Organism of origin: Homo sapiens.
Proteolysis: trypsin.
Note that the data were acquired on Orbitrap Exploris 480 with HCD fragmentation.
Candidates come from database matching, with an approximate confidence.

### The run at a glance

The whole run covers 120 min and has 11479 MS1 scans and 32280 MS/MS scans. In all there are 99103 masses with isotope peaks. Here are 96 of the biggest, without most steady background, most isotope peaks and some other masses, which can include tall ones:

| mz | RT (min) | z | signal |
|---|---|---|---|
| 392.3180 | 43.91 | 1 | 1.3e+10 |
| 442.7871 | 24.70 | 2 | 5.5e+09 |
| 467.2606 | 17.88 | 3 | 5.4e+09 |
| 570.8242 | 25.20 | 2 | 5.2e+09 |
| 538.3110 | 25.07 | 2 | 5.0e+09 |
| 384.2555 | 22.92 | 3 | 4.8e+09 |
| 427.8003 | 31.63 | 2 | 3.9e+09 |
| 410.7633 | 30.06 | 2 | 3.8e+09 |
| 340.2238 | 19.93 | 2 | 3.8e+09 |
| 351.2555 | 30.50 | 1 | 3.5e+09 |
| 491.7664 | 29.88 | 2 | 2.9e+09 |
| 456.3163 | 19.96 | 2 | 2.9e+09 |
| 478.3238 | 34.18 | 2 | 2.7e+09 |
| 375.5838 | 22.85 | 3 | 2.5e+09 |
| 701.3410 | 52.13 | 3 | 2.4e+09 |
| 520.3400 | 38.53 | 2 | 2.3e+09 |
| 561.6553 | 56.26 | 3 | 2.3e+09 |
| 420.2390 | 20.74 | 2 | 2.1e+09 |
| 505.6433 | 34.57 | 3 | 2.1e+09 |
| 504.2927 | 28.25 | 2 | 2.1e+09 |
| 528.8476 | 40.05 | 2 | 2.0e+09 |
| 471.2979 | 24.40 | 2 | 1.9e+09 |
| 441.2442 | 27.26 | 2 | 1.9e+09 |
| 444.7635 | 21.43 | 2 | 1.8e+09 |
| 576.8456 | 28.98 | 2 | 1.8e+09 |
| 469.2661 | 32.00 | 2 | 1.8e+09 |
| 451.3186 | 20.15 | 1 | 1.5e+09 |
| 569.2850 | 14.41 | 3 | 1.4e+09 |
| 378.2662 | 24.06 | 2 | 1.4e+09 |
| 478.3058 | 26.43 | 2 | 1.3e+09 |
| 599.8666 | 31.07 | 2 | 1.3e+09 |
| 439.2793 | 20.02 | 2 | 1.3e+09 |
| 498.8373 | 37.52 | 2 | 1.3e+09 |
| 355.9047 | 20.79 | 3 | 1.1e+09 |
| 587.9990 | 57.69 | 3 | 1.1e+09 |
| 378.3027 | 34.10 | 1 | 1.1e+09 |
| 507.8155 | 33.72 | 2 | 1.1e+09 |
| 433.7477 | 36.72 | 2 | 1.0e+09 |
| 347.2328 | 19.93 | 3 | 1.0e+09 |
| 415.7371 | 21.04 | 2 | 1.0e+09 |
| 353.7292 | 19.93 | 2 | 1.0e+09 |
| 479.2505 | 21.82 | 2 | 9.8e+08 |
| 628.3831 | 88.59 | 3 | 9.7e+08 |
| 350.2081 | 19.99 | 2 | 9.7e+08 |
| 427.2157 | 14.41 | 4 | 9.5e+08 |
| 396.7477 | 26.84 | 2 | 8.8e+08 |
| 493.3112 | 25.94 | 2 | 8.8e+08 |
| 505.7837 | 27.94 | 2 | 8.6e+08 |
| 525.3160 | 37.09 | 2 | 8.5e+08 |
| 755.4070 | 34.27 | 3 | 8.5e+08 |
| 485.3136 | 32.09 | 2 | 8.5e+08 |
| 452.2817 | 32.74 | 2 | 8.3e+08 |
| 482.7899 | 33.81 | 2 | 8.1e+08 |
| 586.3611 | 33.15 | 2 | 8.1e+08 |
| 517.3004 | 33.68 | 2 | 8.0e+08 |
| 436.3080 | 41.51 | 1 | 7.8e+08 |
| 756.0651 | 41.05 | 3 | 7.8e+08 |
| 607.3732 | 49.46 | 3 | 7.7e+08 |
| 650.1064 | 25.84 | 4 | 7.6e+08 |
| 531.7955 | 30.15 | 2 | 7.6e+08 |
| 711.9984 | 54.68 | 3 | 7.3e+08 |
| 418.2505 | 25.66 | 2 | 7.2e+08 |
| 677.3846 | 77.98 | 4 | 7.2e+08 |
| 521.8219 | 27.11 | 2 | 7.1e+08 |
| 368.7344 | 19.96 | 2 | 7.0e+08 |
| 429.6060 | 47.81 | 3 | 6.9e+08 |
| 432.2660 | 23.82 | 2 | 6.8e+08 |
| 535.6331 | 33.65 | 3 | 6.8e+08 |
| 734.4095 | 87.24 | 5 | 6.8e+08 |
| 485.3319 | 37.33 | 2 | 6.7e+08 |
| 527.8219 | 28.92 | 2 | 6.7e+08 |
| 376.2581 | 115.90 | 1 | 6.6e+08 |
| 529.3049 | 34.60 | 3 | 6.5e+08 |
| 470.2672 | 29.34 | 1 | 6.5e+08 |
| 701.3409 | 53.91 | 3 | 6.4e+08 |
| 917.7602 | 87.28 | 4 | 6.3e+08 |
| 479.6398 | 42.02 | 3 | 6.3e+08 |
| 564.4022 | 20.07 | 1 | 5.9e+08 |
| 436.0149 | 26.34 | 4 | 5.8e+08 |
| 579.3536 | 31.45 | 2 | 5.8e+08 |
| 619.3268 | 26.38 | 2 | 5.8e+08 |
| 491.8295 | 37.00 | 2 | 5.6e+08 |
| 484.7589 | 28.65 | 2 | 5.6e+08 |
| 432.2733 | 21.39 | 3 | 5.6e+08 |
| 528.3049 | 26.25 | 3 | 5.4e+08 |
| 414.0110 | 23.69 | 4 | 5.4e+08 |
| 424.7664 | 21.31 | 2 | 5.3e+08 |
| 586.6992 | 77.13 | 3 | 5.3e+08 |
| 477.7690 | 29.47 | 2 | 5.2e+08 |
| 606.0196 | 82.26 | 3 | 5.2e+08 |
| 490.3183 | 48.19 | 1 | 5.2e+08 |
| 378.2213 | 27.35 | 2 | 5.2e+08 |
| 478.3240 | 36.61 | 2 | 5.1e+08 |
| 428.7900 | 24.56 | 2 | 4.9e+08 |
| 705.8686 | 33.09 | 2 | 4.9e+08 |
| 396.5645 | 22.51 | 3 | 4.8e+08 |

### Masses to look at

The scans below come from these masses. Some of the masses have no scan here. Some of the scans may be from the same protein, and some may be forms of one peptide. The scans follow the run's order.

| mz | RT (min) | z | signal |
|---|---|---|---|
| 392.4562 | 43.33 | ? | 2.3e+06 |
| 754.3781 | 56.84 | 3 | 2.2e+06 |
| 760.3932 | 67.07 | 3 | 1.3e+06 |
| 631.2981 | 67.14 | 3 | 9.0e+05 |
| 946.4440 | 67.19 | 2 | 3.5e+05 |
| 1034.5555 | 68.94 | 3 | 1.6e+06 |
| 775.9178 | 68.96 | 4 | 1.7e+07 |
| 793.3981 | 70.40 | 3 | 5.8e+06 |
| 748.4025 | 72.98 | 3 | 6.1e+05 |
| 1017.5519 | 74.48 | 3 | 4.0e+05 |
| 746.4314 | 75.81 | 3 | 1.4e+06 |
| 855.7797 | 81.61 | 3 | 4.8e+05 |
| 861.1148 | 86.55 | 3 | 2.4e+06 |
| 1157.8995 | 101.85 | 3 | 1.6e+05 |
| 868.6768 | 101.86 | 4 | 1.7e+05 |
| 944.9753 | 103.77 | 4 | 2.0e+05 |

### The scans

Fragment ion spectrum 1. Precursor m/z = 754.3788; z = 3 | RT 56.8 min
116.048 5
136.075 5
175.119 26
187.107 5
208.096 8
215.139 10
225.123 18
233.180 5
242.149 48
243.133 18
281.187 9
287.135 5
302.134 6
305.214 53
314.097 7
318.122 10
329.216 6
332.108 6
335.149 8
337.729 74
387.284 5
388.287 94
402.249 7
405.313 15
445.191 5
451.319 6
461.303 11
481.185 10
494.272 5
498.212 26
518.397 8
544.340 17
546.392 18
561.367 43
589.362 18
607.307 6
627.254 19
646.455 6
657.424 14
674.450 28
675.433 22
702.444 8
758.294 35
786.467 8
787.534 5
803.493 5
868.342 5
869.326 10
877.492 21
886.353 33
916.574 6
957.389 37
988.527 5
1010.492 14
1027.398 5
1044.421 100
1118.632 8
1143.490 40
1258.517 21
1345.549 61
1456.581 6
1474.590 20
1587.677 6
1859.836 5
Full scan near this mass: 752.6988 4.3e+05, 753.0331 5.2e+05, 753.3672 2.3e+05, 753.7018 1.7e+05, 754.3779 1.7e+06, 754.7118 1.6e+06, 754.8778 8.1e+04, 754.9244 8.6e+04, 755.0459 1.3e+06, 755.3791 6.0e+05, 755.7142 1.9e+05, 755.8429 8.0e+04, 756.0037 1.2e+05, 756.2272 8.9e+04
Proposed peptide: IQK[+304.2071]LESDVSAQMEYC[+57.0215]R
Probability correct: 99%
Assignments: 136.075 imm. Y; 175.119 y1+; 187.107 VS internal; 215.139 LE-CO internal; 225.123 b2-NH3+; 242.149 b2+; 243.133 LE internal; 287.135 SAQ internal; 302.134 SDV internal; 305.214 tag ion; 314.097 ESD-H2O internal; 318.122 y2-NH3+; 329.216 b3-NH3++; 332.108 ESD internal; 335.149 y2+; 337.729 b3++; 445.191 LESD internal; 481.185 y3-NH3+; 498.212 y3+; 518.397 K[+304.2071]L-CO internal; 546.392 K[+304.2071]L internal; 561.367 QK[+304.2071] internal; 627.254 y4+; 646.455 a3+; 657.424 b3-NH3+; 674.450 b3+; 675.433 K[+304.2071]LE internal; 758.294 y5+; 787.534 b4+; 803.493 QK[+304.2071]LE internal; 868.342 y6-H2O+; 869.326 y6-NH3+; 886.353 y6+; 916.574 b5+; 957.389 y7+; 1010.492 y14++; 1027.398 y8-NH3+; 1044.421 y8+; 1118.632 b7+; 1143.490 y9+; 1258.517 y10+; 1345.549 y11+; 1456.581 y12-H2O+; 1474.590 y12+; 1587.677 y13+

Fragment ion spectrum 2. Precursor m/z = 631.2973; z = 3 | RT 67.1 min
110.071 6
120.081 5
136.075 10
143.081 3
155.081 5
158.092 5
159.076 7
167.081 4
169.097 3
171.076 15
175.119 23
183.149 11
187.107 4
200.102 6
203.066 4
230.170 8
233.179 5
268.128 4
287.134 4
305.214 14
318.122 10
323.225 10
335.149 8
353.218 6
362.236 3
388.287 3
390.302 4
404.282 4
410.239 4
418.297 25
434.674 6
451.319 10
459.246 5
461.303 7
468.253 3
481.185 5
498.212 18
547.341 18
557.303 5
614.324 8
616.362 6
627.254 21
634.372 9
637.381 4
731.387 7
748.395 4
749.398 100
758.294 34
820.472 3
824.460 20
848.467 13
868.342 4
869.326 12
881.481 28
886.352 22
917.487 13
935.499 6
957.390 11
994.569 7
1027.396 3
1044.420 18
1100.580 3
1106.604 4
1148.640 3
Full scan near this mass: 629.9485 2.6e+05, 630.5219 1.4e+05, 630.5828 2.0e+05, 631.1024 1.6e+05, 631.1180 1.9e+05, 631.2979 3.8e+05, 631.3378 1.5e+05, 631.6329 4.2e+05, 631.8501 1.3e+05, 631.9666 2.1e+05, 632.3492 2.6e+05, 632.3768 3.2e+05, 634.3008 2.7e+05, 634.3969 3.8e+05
Relative to scan 1, this peptide measures about 369.24 Da lighter. Shared peaks include that scan's y1+, y2+, y3+, y4+, y5+, y6+, y7+ and y8+. Moved by the same mass: scan 1's b4+ to 418.297 (b1+ here), b5+ to 547.341 (b2+ here), b7+ to 749.398 (b4+ here).
Proposed peptide: [+304.2071]-LESDVSAQMEYC[+57.0215]R
Probability correct: 99%
Assignments: 136.075 imm. Y; 158.092 y1-NH3+; 159.076 SA internal; 169.097 VS-H2O internal; 175.119 y1+; 187.107 VS internal; 200.102 AQ internal; 203.066 SD internal; 287.134 SAQ internal; 305.214 tag ion; 318.122 y2-NH3+; 335.149 y2+; 390.302 a1+; 418.297 b1+; 434.674 y6-H2O++; 481.185 y3-NH3+; 498.212 y3+; 547.341 b2+; 616.362 b3-H2O+; 627.254 y4+; 634.372 b3+; 731.387 b4-H2O+; 749.398 b4+; 758.294 y5+; 820.472 a5+; 848.467 b5+; 868.342 y6-H2O+; 869.326 y6-NH3+; 886.352 y6+; 917.487 b6-H2O+; 935.499 b6+; 957.390 y7+; 1027.396 y8-NH3+; 1044.420 y8+

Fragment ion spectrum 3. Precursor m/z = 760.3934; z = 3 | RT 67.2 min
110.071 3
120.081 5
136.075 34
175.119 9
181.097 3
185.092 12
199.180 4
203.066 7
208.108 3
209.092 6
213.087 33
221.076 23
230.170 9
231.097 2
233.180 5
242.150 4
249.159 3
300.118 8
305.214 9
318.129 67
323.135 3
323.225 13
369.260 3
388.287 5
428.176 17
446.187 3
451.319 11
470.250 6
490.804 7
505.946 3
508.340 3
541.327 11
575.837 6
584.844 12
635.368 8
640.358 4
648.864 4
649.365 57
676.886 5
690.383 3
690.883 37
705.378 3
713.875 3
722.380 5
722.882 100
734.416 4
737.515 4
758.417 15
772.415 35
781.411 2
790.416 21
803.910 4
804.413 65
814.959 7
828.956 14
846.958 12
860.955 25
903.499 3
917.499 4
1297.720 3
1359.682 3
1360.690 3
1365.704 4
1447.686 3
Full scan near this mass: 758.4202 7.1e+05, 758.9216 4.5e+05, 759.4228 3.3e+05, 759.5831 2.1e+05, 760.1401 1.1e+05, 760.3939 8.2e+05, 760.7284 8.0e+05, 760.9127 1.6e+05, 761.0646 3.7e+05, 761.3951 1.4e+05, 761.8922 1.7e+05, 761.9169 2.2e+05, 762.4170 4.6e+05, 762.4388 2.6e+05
Proposed peptide: [+304.2071]-K[+304.2071]GGETSEM[+15.9949]YLIQPDS
Probability correct: 99%
Assignments: 136.075 imm. Y; 185.092 PD-CO internal; 203.066 y2-H2O+; 213.087 PD internal; 221.076 y2+; 231.097 ET internal; 242.150 IQ internal; 300.118 y3-H2O+; 305.214 tag ion; 318.129 y3+; 369.260 b1++; 428.176 y4-H2O+; 446.187 y4+; 490.804 b4++; 541.327 b5++; 575.837 b6-H2O++; 584.844 b6++; 640.358 b7-H2O++; 649.365 b7++; 713.875 b8-H2O++; 722.882 b8++; 737.515 b1+; 804.413 b9++; 860.955 b10++; 917.499 b11++; 1297.720 b7+

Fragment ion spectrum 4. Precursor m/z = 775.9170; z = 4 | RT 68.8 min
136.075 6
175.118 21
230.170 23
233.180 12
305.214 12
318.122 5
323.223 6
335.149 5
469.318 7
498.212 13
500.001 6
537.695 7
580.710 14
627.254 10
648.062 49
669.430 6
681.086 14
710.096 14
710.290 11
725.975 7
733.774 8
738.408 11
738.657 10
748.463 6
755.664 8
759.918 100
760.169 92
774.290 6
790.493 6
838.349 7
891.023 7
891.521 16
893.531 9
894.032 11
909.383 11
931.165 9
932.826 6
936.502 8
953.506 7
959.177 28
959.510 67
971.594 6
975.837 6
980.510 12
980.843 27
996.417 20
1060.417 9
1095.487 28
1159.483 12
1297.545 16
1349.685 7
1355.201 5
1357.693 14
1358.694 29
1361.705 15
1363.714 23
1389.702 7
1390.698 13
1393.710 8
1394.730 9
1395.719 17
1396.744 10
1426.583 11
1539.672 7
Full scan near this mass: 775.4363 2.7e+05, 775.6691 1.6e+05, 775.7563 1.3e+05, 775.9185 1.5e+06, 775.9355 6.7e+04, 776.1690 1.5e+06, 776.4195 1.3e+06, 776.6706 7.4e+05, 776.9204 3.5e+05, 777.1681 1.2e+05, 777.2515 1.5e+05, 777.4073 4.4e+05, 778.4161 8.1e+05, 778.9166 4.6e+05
Relative to scan 1, the neutral mass is about 839.52 Da heavier. The peaks in common include scan 1's y1+, y2+, y3+ and y4+.
Proposed peptide: [+304.2071]-SK[+304.2071]IQK[+304.2071]LESDVSAQM[+15.9949]EYC[+57.0215]R
Probability correct: 99%
Assignments: 136.075 imm. Y; 175.118 y1+; 305.214 tag ion; 318.122 y2-NH3+; 335.149 y2+; 469.318 b3++; 498.212 y3+; 500.001 b5+++; 537.695 b6+++; 580.710 b7+++; 627.254 y4+; 648.062 b9+++; 681.086 b10+++; 710.096 b11+++; 710.290 y5-CH4SO+; 733.774 b12+++; 759.918 p-CH4SO++++; 760.169 p-CH4SO++++ isotope; 774.290 y5+; 838.349 y6-CH4SO+; 909.383 y7-CH4SO+; 971.594 b9++; 996.417 y8-CH4SO+; 1060.417 y8+; 1095.487 y9-CH4SO+; 1159.483 y9+; 1297.545 y11-CH4SO+; 1355.201 y17++; 1426.583 y12-CH4SO+; 1539.672 y13-CH4SO+

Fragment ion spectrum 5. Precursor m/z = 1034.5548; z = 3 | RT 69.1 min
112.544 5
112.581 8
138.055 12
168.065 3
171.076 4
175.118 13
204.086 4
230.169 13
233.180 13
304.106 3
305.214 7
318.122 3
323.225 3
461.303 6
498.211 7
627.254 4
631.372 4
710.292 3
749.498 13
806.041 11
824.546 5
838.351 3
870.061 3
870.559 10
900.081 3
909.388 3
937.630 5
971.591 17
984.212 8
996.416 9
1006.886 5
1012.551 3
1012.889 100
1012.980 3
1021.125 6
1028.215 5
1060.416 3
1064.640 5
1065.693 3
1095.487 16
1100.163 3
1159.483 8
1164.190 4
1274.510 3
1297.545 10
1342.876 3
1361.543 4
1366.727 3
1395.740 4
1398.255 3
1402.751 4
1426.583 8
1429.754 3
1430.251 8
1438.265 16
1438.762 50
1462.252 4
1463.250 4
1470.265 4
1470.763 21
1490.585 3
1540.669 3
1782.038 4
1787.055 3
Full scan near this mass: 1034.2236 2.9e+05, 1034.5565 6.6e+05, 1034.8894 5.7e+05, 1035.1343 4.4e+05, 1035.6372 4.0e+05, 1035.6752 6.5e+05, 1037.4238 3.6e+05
Proposed peptide: [+304.2071]-SK[+304.2071]IQK[+304.2071]LESDVSAQM[+15.9949]EYC[+57.0215]R via the M+1 peak
Probability correct: 99%
Assignments: 175.118 y1+; 305.214 tag ion; 318.122 y2-NH3+; 498.211 y3+; 627.254 y4+; 710.292 y5-CH4SO+; 749.498 b5++; 806.041 b6++; 824.546 b2+; 838.351 y6-CH4SO+; 870.559 b7++; 909.388 y7-CH4SO+; 937.630 b3+; 971.591 b9++; 996.416 y8-CH4SO+; 1012.889 p-CH4SO+++; 1021.125 b10++; 1028.215 p-H2O+++; 1060.416 y8+; 1064.640 b11++; 1065.693 b4+; 1095.487 y9-CH4SO+; 1100.163 b12++; 1159.483 y9+; 1164.190 b13++; 1274.510 y10+; 1297.545 y11-CH4SO+; 1361.543 y11+; 1426.583 y12-CH4SO+; 1490.585 y12+

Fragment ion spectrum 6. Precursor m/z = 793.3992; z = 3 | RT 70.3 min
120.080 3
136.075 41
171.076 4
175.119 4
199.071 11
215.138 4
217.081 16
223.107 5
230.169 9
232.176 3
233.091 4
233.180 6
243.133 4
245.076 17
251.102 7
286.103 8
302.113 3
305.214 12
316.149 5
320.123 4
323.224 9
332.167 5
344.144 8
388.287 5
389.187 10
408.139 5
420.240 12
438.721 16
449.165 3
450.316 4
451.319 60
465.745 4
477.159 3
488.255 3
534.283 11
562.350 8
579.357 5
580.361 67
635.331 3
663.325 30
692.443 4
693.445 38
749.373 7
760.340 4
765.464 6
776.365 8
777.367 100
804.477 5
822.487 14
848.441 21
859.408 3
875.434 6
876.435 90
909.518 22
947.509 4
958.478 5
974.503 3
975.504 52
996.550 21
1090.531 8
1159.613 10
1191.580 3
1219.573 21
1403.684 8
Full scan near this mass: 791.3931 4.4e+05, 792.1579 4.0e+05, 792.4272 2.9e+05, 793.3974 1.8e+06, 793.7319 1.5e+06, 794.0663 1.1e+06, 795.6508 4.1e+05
Proposed peptide: [+304.2071]-DNENVVN[+0.9840]EYSSELEK[+304.2071]
Probability correct: 99%
Assignments: 136.075 imm. Y; 199.071 SE-H2O internal; 215.138 EL-CO internal; 217.081 SE internal; 223.107 YS-CO internal; 233.091 YS-H2O internal; 243.133 EL internal; 245.076 N[+0.9840]E internal; 251.102 YS internal; 305.214 tag ion; 344.144 VN[+0.9840]E internal; 408.139 N[+0.9840]EY internal; 420.240 b1+; 451.319 y1+; 534.283 b2+; 562.350 y2-H2O+; 580.361 y2+; 635.331 a3+; 663.325 b3+; 693.445 y3+; 749.373 a4+; 760.340 b4-NH3+; 777.367 b4+; 804.477 y4-H2O+; 822.487 y4+; 848.441 a5+; 859.408 b5-NH3+; 876.435 b5+; 909.518 y5+; 947.509 a6+; 958.478 b6-NH3+; 975.504 b6+; 996.550 y6+; 1090.531 b7+; 1159.613 y7+; 1191.580 a8+; 1219.573 b8+; 1403.684 y9+

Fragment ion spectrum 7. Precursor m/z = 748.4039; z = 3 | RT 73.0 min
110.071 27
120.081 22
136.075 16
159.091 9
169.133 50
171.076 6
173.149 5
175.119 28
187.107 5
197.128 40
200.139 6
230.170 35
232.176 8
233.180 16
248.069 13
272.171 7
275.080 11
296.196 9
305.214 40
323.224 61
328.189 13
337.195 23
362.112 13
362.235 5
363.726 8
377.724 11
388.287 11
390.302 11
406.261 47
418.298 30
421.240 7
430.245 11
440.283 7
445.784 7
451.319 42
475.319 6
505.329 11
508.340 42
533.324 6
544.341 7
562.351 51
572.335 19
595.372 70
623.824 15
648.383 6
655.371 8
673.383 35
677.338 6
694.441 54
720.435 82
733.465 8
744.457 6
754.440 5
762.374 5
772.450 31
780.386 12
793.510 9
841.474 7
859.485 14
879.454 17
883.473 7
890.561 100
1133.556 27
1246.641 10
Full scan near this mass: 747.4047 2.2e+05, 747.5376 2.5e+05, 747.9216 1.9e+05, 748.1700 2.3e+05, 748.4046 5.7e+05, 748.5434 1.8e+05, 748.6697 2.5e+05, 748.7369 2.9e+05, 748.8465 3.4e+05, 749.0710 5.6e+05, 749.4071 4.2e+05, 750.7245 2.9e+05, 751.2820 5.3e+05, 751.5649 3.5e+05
Proposed peptide: [+304.2071]-TP[+15.9949]C[+57.0215]TVSC[+57.0215]NIPVVSGK[+304.2071]
Probability correct: 75%
Assignments: 296.196 PVV internal; 305.214 tag ion; 362.112 SC[+57.0215]N internal; 406.261 b1+; 445.784 y6++; 451.319 y1+; 508.340 y2+; 595.372 y3+; 694.441 y4+; 762.374 b4-H2O+; 780.386 b4+; 793.510 y5+; 879.454 b5+; 890.561 y6+

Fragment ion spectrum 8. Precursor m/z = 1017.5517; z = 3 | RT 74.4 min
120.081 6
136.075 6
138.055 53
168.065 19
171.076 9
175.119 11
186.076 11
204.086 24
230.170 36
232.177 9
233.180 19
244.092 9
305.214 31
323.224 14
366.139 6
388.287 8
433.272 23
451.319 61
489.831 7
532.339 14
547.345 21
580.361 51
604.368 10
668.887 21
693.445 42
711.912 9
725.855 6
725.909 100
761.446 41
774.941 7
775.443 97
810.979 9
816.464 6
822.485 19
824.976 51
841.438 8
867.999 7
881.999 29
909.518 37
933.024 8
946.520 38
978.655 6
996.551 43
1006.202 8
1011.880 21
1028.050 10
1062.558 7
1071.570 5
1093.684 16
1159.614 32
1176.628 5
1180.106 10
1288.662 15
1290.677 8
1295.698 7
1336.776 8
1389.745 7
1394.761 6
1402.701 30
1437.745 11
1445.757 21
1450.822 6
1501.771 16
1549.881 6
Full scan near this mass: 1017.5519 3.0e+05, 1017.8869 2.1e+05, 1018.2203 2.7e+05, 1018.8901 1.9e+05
Proposed peptide: no peptide assigned

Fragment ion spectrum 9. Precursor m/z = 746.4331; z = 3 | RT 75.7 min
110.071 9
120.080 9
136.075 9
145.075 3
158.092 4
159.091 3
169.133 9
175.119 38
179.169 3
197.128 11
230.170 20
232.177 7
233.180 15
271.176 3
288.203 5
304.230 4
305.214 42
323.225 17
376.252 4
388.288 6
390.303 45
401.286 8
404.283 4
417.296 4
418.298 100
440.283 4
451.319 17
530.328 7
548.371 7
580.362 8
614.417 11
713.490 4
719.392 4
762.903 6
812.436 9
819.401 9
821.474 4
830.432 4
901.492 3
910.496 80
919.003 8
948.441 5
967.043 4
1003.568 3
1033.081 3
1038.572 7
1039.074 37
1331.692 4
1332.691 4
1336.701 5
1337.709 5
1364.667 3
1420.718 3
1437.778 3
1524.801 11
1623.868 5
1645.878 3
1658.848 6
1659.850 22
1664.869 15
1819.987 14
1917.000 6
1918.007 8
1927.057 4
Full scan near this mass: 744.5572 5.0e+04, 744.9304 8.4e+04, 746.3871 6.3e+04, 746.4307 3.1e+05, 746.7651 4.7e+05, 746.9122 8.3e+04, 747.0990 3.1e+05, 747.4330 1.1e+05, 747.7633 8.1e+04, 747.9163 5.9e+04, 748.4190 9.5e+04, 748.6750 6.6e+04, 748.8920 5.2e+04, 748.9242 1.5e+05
Proposed peptide: [+304.2071]-IPVVSGK[+304.2071]EC[+57.0215]EEIIR
Probability correct: 99%
Assignments: 158.092 y1-NH3+; 169.133 PV-CO internal; 175.119 y1+; 197.128 PV internal; 271.176 y2-NH3+; 288.203 y2+; 305.214 tag ion; 390.303 a1+; 401.286 y3+; 418.298 b1+; 530.328 y4+; 614.417 b3+; 713.490 b4+; 719.392 y9++; 762.903 y10++; 812.436 y11++; 819.401 y6+; 901.492 y13-H2O++; 910.496 y13++; 919.003 b11++; 948.441 y7+; 1437.778 y9+; 1524.801 y10+; 1623.868 y11+; 1819.987 y13+

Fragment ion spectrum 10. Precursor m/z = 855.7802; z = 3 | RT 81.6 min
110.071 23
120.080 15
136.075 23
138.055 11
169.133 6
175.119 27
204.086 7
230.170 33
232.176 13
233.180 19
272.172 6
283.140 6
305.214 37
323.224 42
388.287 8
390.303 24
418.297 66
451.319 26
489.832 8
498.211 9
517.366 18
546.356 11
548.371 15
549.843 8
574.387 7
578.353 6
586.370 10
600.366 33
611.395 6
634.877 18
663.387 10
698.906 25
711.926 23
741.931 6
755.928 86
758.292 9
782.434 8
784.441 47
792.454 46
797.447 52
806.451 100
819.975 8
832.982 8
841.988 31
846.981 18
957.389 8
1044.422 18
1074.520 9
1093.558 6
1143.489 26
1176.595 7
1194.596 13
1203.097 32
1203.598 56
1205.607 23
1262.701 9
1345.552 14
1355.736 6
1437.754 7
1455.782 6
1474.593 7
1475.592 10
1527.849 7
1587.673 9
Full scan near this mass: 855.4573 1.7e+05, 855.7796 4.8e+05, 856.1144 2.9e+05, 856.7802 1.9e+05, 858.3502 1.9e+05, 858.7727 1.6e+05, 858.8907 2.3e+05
Compared with scan 1, the neutral mass is about 304.20 Da heavier. Recurring here: scan 1's y3+, y5+, y7+, y8+, y9+, y11+, y12+ and y13+. Shifted by that mass, divided by the ion's charge: scan 1's b2+ to 546.356, b3++ to 489.832.
Proposed peptide: [+304.2071]-IQK[+304.2071]LESDVSAQMEYC[+57.0215]R
Probability correct: 99%
Assignments: 136.075 imm. Y; 175.119 y1+; 305.214 tag ion; 390.303 a1+; 418.297 b1+; 489.832 b3++; 498.211 y3+; 546.356 b2+; 711.926 b7++; 758.292 y5+; 957.389 y7+; 1044.422 y8+; 1074.520 y15++; 1143.489 y9+; 1345.552 y11+; 1474.593 y12+; 1475.592 y12+ isotope; 1587.673 y13+

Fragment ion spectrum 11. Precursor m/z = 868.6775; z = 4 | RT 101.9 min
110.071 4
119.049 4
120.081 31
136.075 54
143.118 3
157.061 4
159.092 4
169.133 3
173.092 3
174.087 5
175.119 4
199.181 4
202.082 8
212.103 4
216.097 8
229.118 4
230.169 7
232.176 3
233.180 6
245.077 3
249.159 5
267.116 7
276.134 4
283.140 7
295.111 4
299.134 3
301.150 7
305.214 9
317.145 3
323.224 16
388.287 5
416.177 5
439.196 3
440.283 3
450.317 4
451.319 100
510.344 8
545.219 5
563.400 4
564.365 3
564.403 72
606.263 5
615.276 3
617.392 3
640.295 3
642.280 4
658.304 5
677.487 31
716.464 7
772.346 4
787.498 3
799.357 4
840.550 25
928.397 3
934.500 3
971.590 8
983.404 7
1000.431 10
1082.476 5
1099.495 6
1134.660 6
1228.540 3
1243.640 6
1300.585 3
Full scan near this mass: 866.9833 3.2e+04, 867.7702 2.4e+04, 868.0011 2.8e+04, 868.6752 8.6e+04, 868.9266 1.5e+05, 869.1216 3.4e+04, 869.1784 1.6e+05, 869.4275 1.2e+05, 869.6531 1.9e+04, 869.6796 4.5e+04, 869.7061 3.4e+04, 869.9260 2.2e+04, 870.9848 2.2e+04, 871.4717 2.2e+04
Proposed peptide: NSVDELNNNVEAVSQTSSSSFQYMYLLK[+304.2071]
Probability correct: 99%
Assignments: 120.081 imm. F; 136.075 imm. Y; 174.087 a2+; 202.082 b2+; 216.097 SQ internal; 229.118 VE internal; 245.077 DE internal; 267.116 YM-CO internal; 276.134 FQ internal; 283.140 b3-H2O+; 295.111 YM internal; 299.134 SQT-H2O internal; 301.150 b3+; 305.214 tag ion; 317.145 SQT internal; 416.177 b4+; 439.196 FQY internal; 451.319 y1+; 545.219 b5+; 564.403 y2+; 640.295 b6-H2O+; 658.304 b6+; 677.487 y3+; 772.346 b7+; 840.550 y4+; 971.590 y5+; 983.404 b9-NH3+; 1000.431 b9+; 1082.476 b10-NH3+; 1099.495 b10+; 1134.660 y6+; 1228.540 b11+

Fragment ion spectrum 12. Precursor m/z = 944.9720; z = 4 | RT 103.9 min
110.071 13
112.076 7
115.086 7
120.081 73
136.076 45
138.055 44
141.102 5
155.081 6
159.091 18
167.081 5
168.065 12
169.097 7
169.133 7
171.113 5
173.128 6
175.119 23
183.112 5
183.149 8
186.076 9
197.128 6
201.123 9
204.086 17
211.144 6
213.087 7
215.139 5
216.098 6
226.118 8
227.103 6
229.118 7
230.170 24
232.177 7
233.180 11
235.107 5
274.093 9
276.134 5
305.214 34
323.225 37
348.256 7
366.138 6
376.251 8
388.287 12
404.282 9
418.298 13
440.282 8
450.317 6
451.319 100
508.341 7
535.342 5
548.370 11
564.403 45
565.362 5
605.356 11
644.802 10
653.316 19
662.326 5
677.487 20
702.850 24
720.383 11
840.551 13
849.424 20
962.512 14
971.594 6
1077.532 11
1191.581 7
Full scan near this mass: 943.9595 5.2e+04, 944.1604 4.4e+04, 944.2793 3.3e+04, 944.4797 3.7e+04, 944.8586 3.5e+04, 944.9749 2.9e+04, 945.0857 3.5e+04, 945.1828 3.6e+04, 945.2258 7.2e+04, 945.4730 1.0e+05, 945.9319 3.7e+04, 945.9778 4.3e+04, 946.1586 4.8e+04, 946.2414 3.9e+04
Compared with scan 11, the neutral mass is about 305.18 Da heavier. The peaks in common include scan 11's y1+, y2+, y3+, y4+ and y5+. Moved by the same mass: that scan's b7+ to 1077.532.
Proposed peptide: [+304.2071]-NSVDELN[+0.9840]NNVEAVSQTSSSSFQYMYLLK[+304.2071]
Probability correct: 80%
Other contenders: [+304.2071]-NSVDELNN[+0.9840]NVEAVSQTSSSSFQYMYLLK[+304.2071] (10%)
These differ only in where the modification sits.
Assignments (best match): 120.081 imm. F; 136.076 imm. Y; 171.113 AV internal; 201.123 LN[+0.9840]-CO internal; 216.098 SQ internal; 229.118 LN[+0.9840] internal; 235.107 SF internal; 276.134 FQ internal; 305.214 tag ion; 451.319 y1+; 564.403 y2+; 605.356 b3+; 677.487 y3+; 720.383 b4+; 840.551 y4+; 849.424 b5+; 962.512 b6+; 971.594 y5+; 1077.532 b7+; 1191.581 b8+

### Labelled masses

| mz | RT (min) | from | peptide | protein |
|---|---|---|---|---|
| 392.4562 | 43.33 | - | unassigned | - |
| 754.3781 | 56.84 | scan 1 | IQK[+304.2071]LESDVSAQMEYC[+57.0215]R | FGB |
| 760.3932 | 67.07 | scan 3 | [+304.2071]-K[+304.2071]GGETSEM[+15.9949]YLIQPDS | FGB |
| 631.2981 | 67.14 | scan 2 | [+304.2071]-LESDVSAQMEYC[+57.0215]R | FGB |
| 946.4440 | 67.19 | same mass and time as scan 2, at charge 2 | [+304.2071]-LESDVSAQMEYC[+57.0215]R | FGB |
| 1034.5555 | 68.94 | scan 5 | [+304.2071]-SK[+304.2071]IQK[+304.2071]LESDVSAQM[+15.9949]EYC[+57.0215]R via the M+1 peak | FGB |
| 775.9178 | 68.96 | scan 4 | [+304.2071]-SK[+304.2071]IQK[+304.2071]LESDVSAQM[+15.9949]EYC[+57.0215]R | FGB |
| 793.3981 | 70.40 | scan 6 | [+304.2071]-DNENVVN[+0.9840]EYSSELEK[+304.2071] | FGB |
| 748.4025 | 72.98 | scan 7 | [+304.2071]-TP[+15.9949]C[+57.0215]TVSC[+57.0215]NIPVVSGK[+304.2071] (uncertain) | FGB, if the peptide is right |
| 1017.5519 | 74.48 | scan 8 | unassigned | - |
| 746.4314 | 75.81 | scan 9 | [+304.2071]-IPVVSGK[+304.2071]EC[+57.0215]EEIIR | FGB |
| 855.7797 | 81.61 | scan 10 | [+304.2071]-IQK[+304.2071]LESDVSAQMEYC[+57.0215]R | FGB |
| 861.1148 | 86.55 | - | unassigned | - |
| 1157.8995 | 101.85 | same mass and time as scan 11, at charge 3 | NSVDELNNNVEAVSQTSSSSFQYMYLLK[+304.2071] | FGB |
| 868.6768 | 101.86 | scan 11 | NSVDELNNNVEAVSQTSSSSFQYMYLLK[+304.2071] | FGB |
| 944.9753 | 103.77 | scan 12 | [+304.2071]-NSVDELN[+0.9840]NNVEAVSQTSSSSFQYMYLLK[+304.2071] (site uncertain) | FGB |

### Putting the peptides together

- Scans 1, 2, 3, 4, 5, 6, 9, 10, 11 and 12: 7 peptides of Fibrinogen beta chain (FGB, P02675). These scans cover residues 125-152, 164-178, 207-224 and 233-261 of its 491 residues. Scan 7 may belong here too.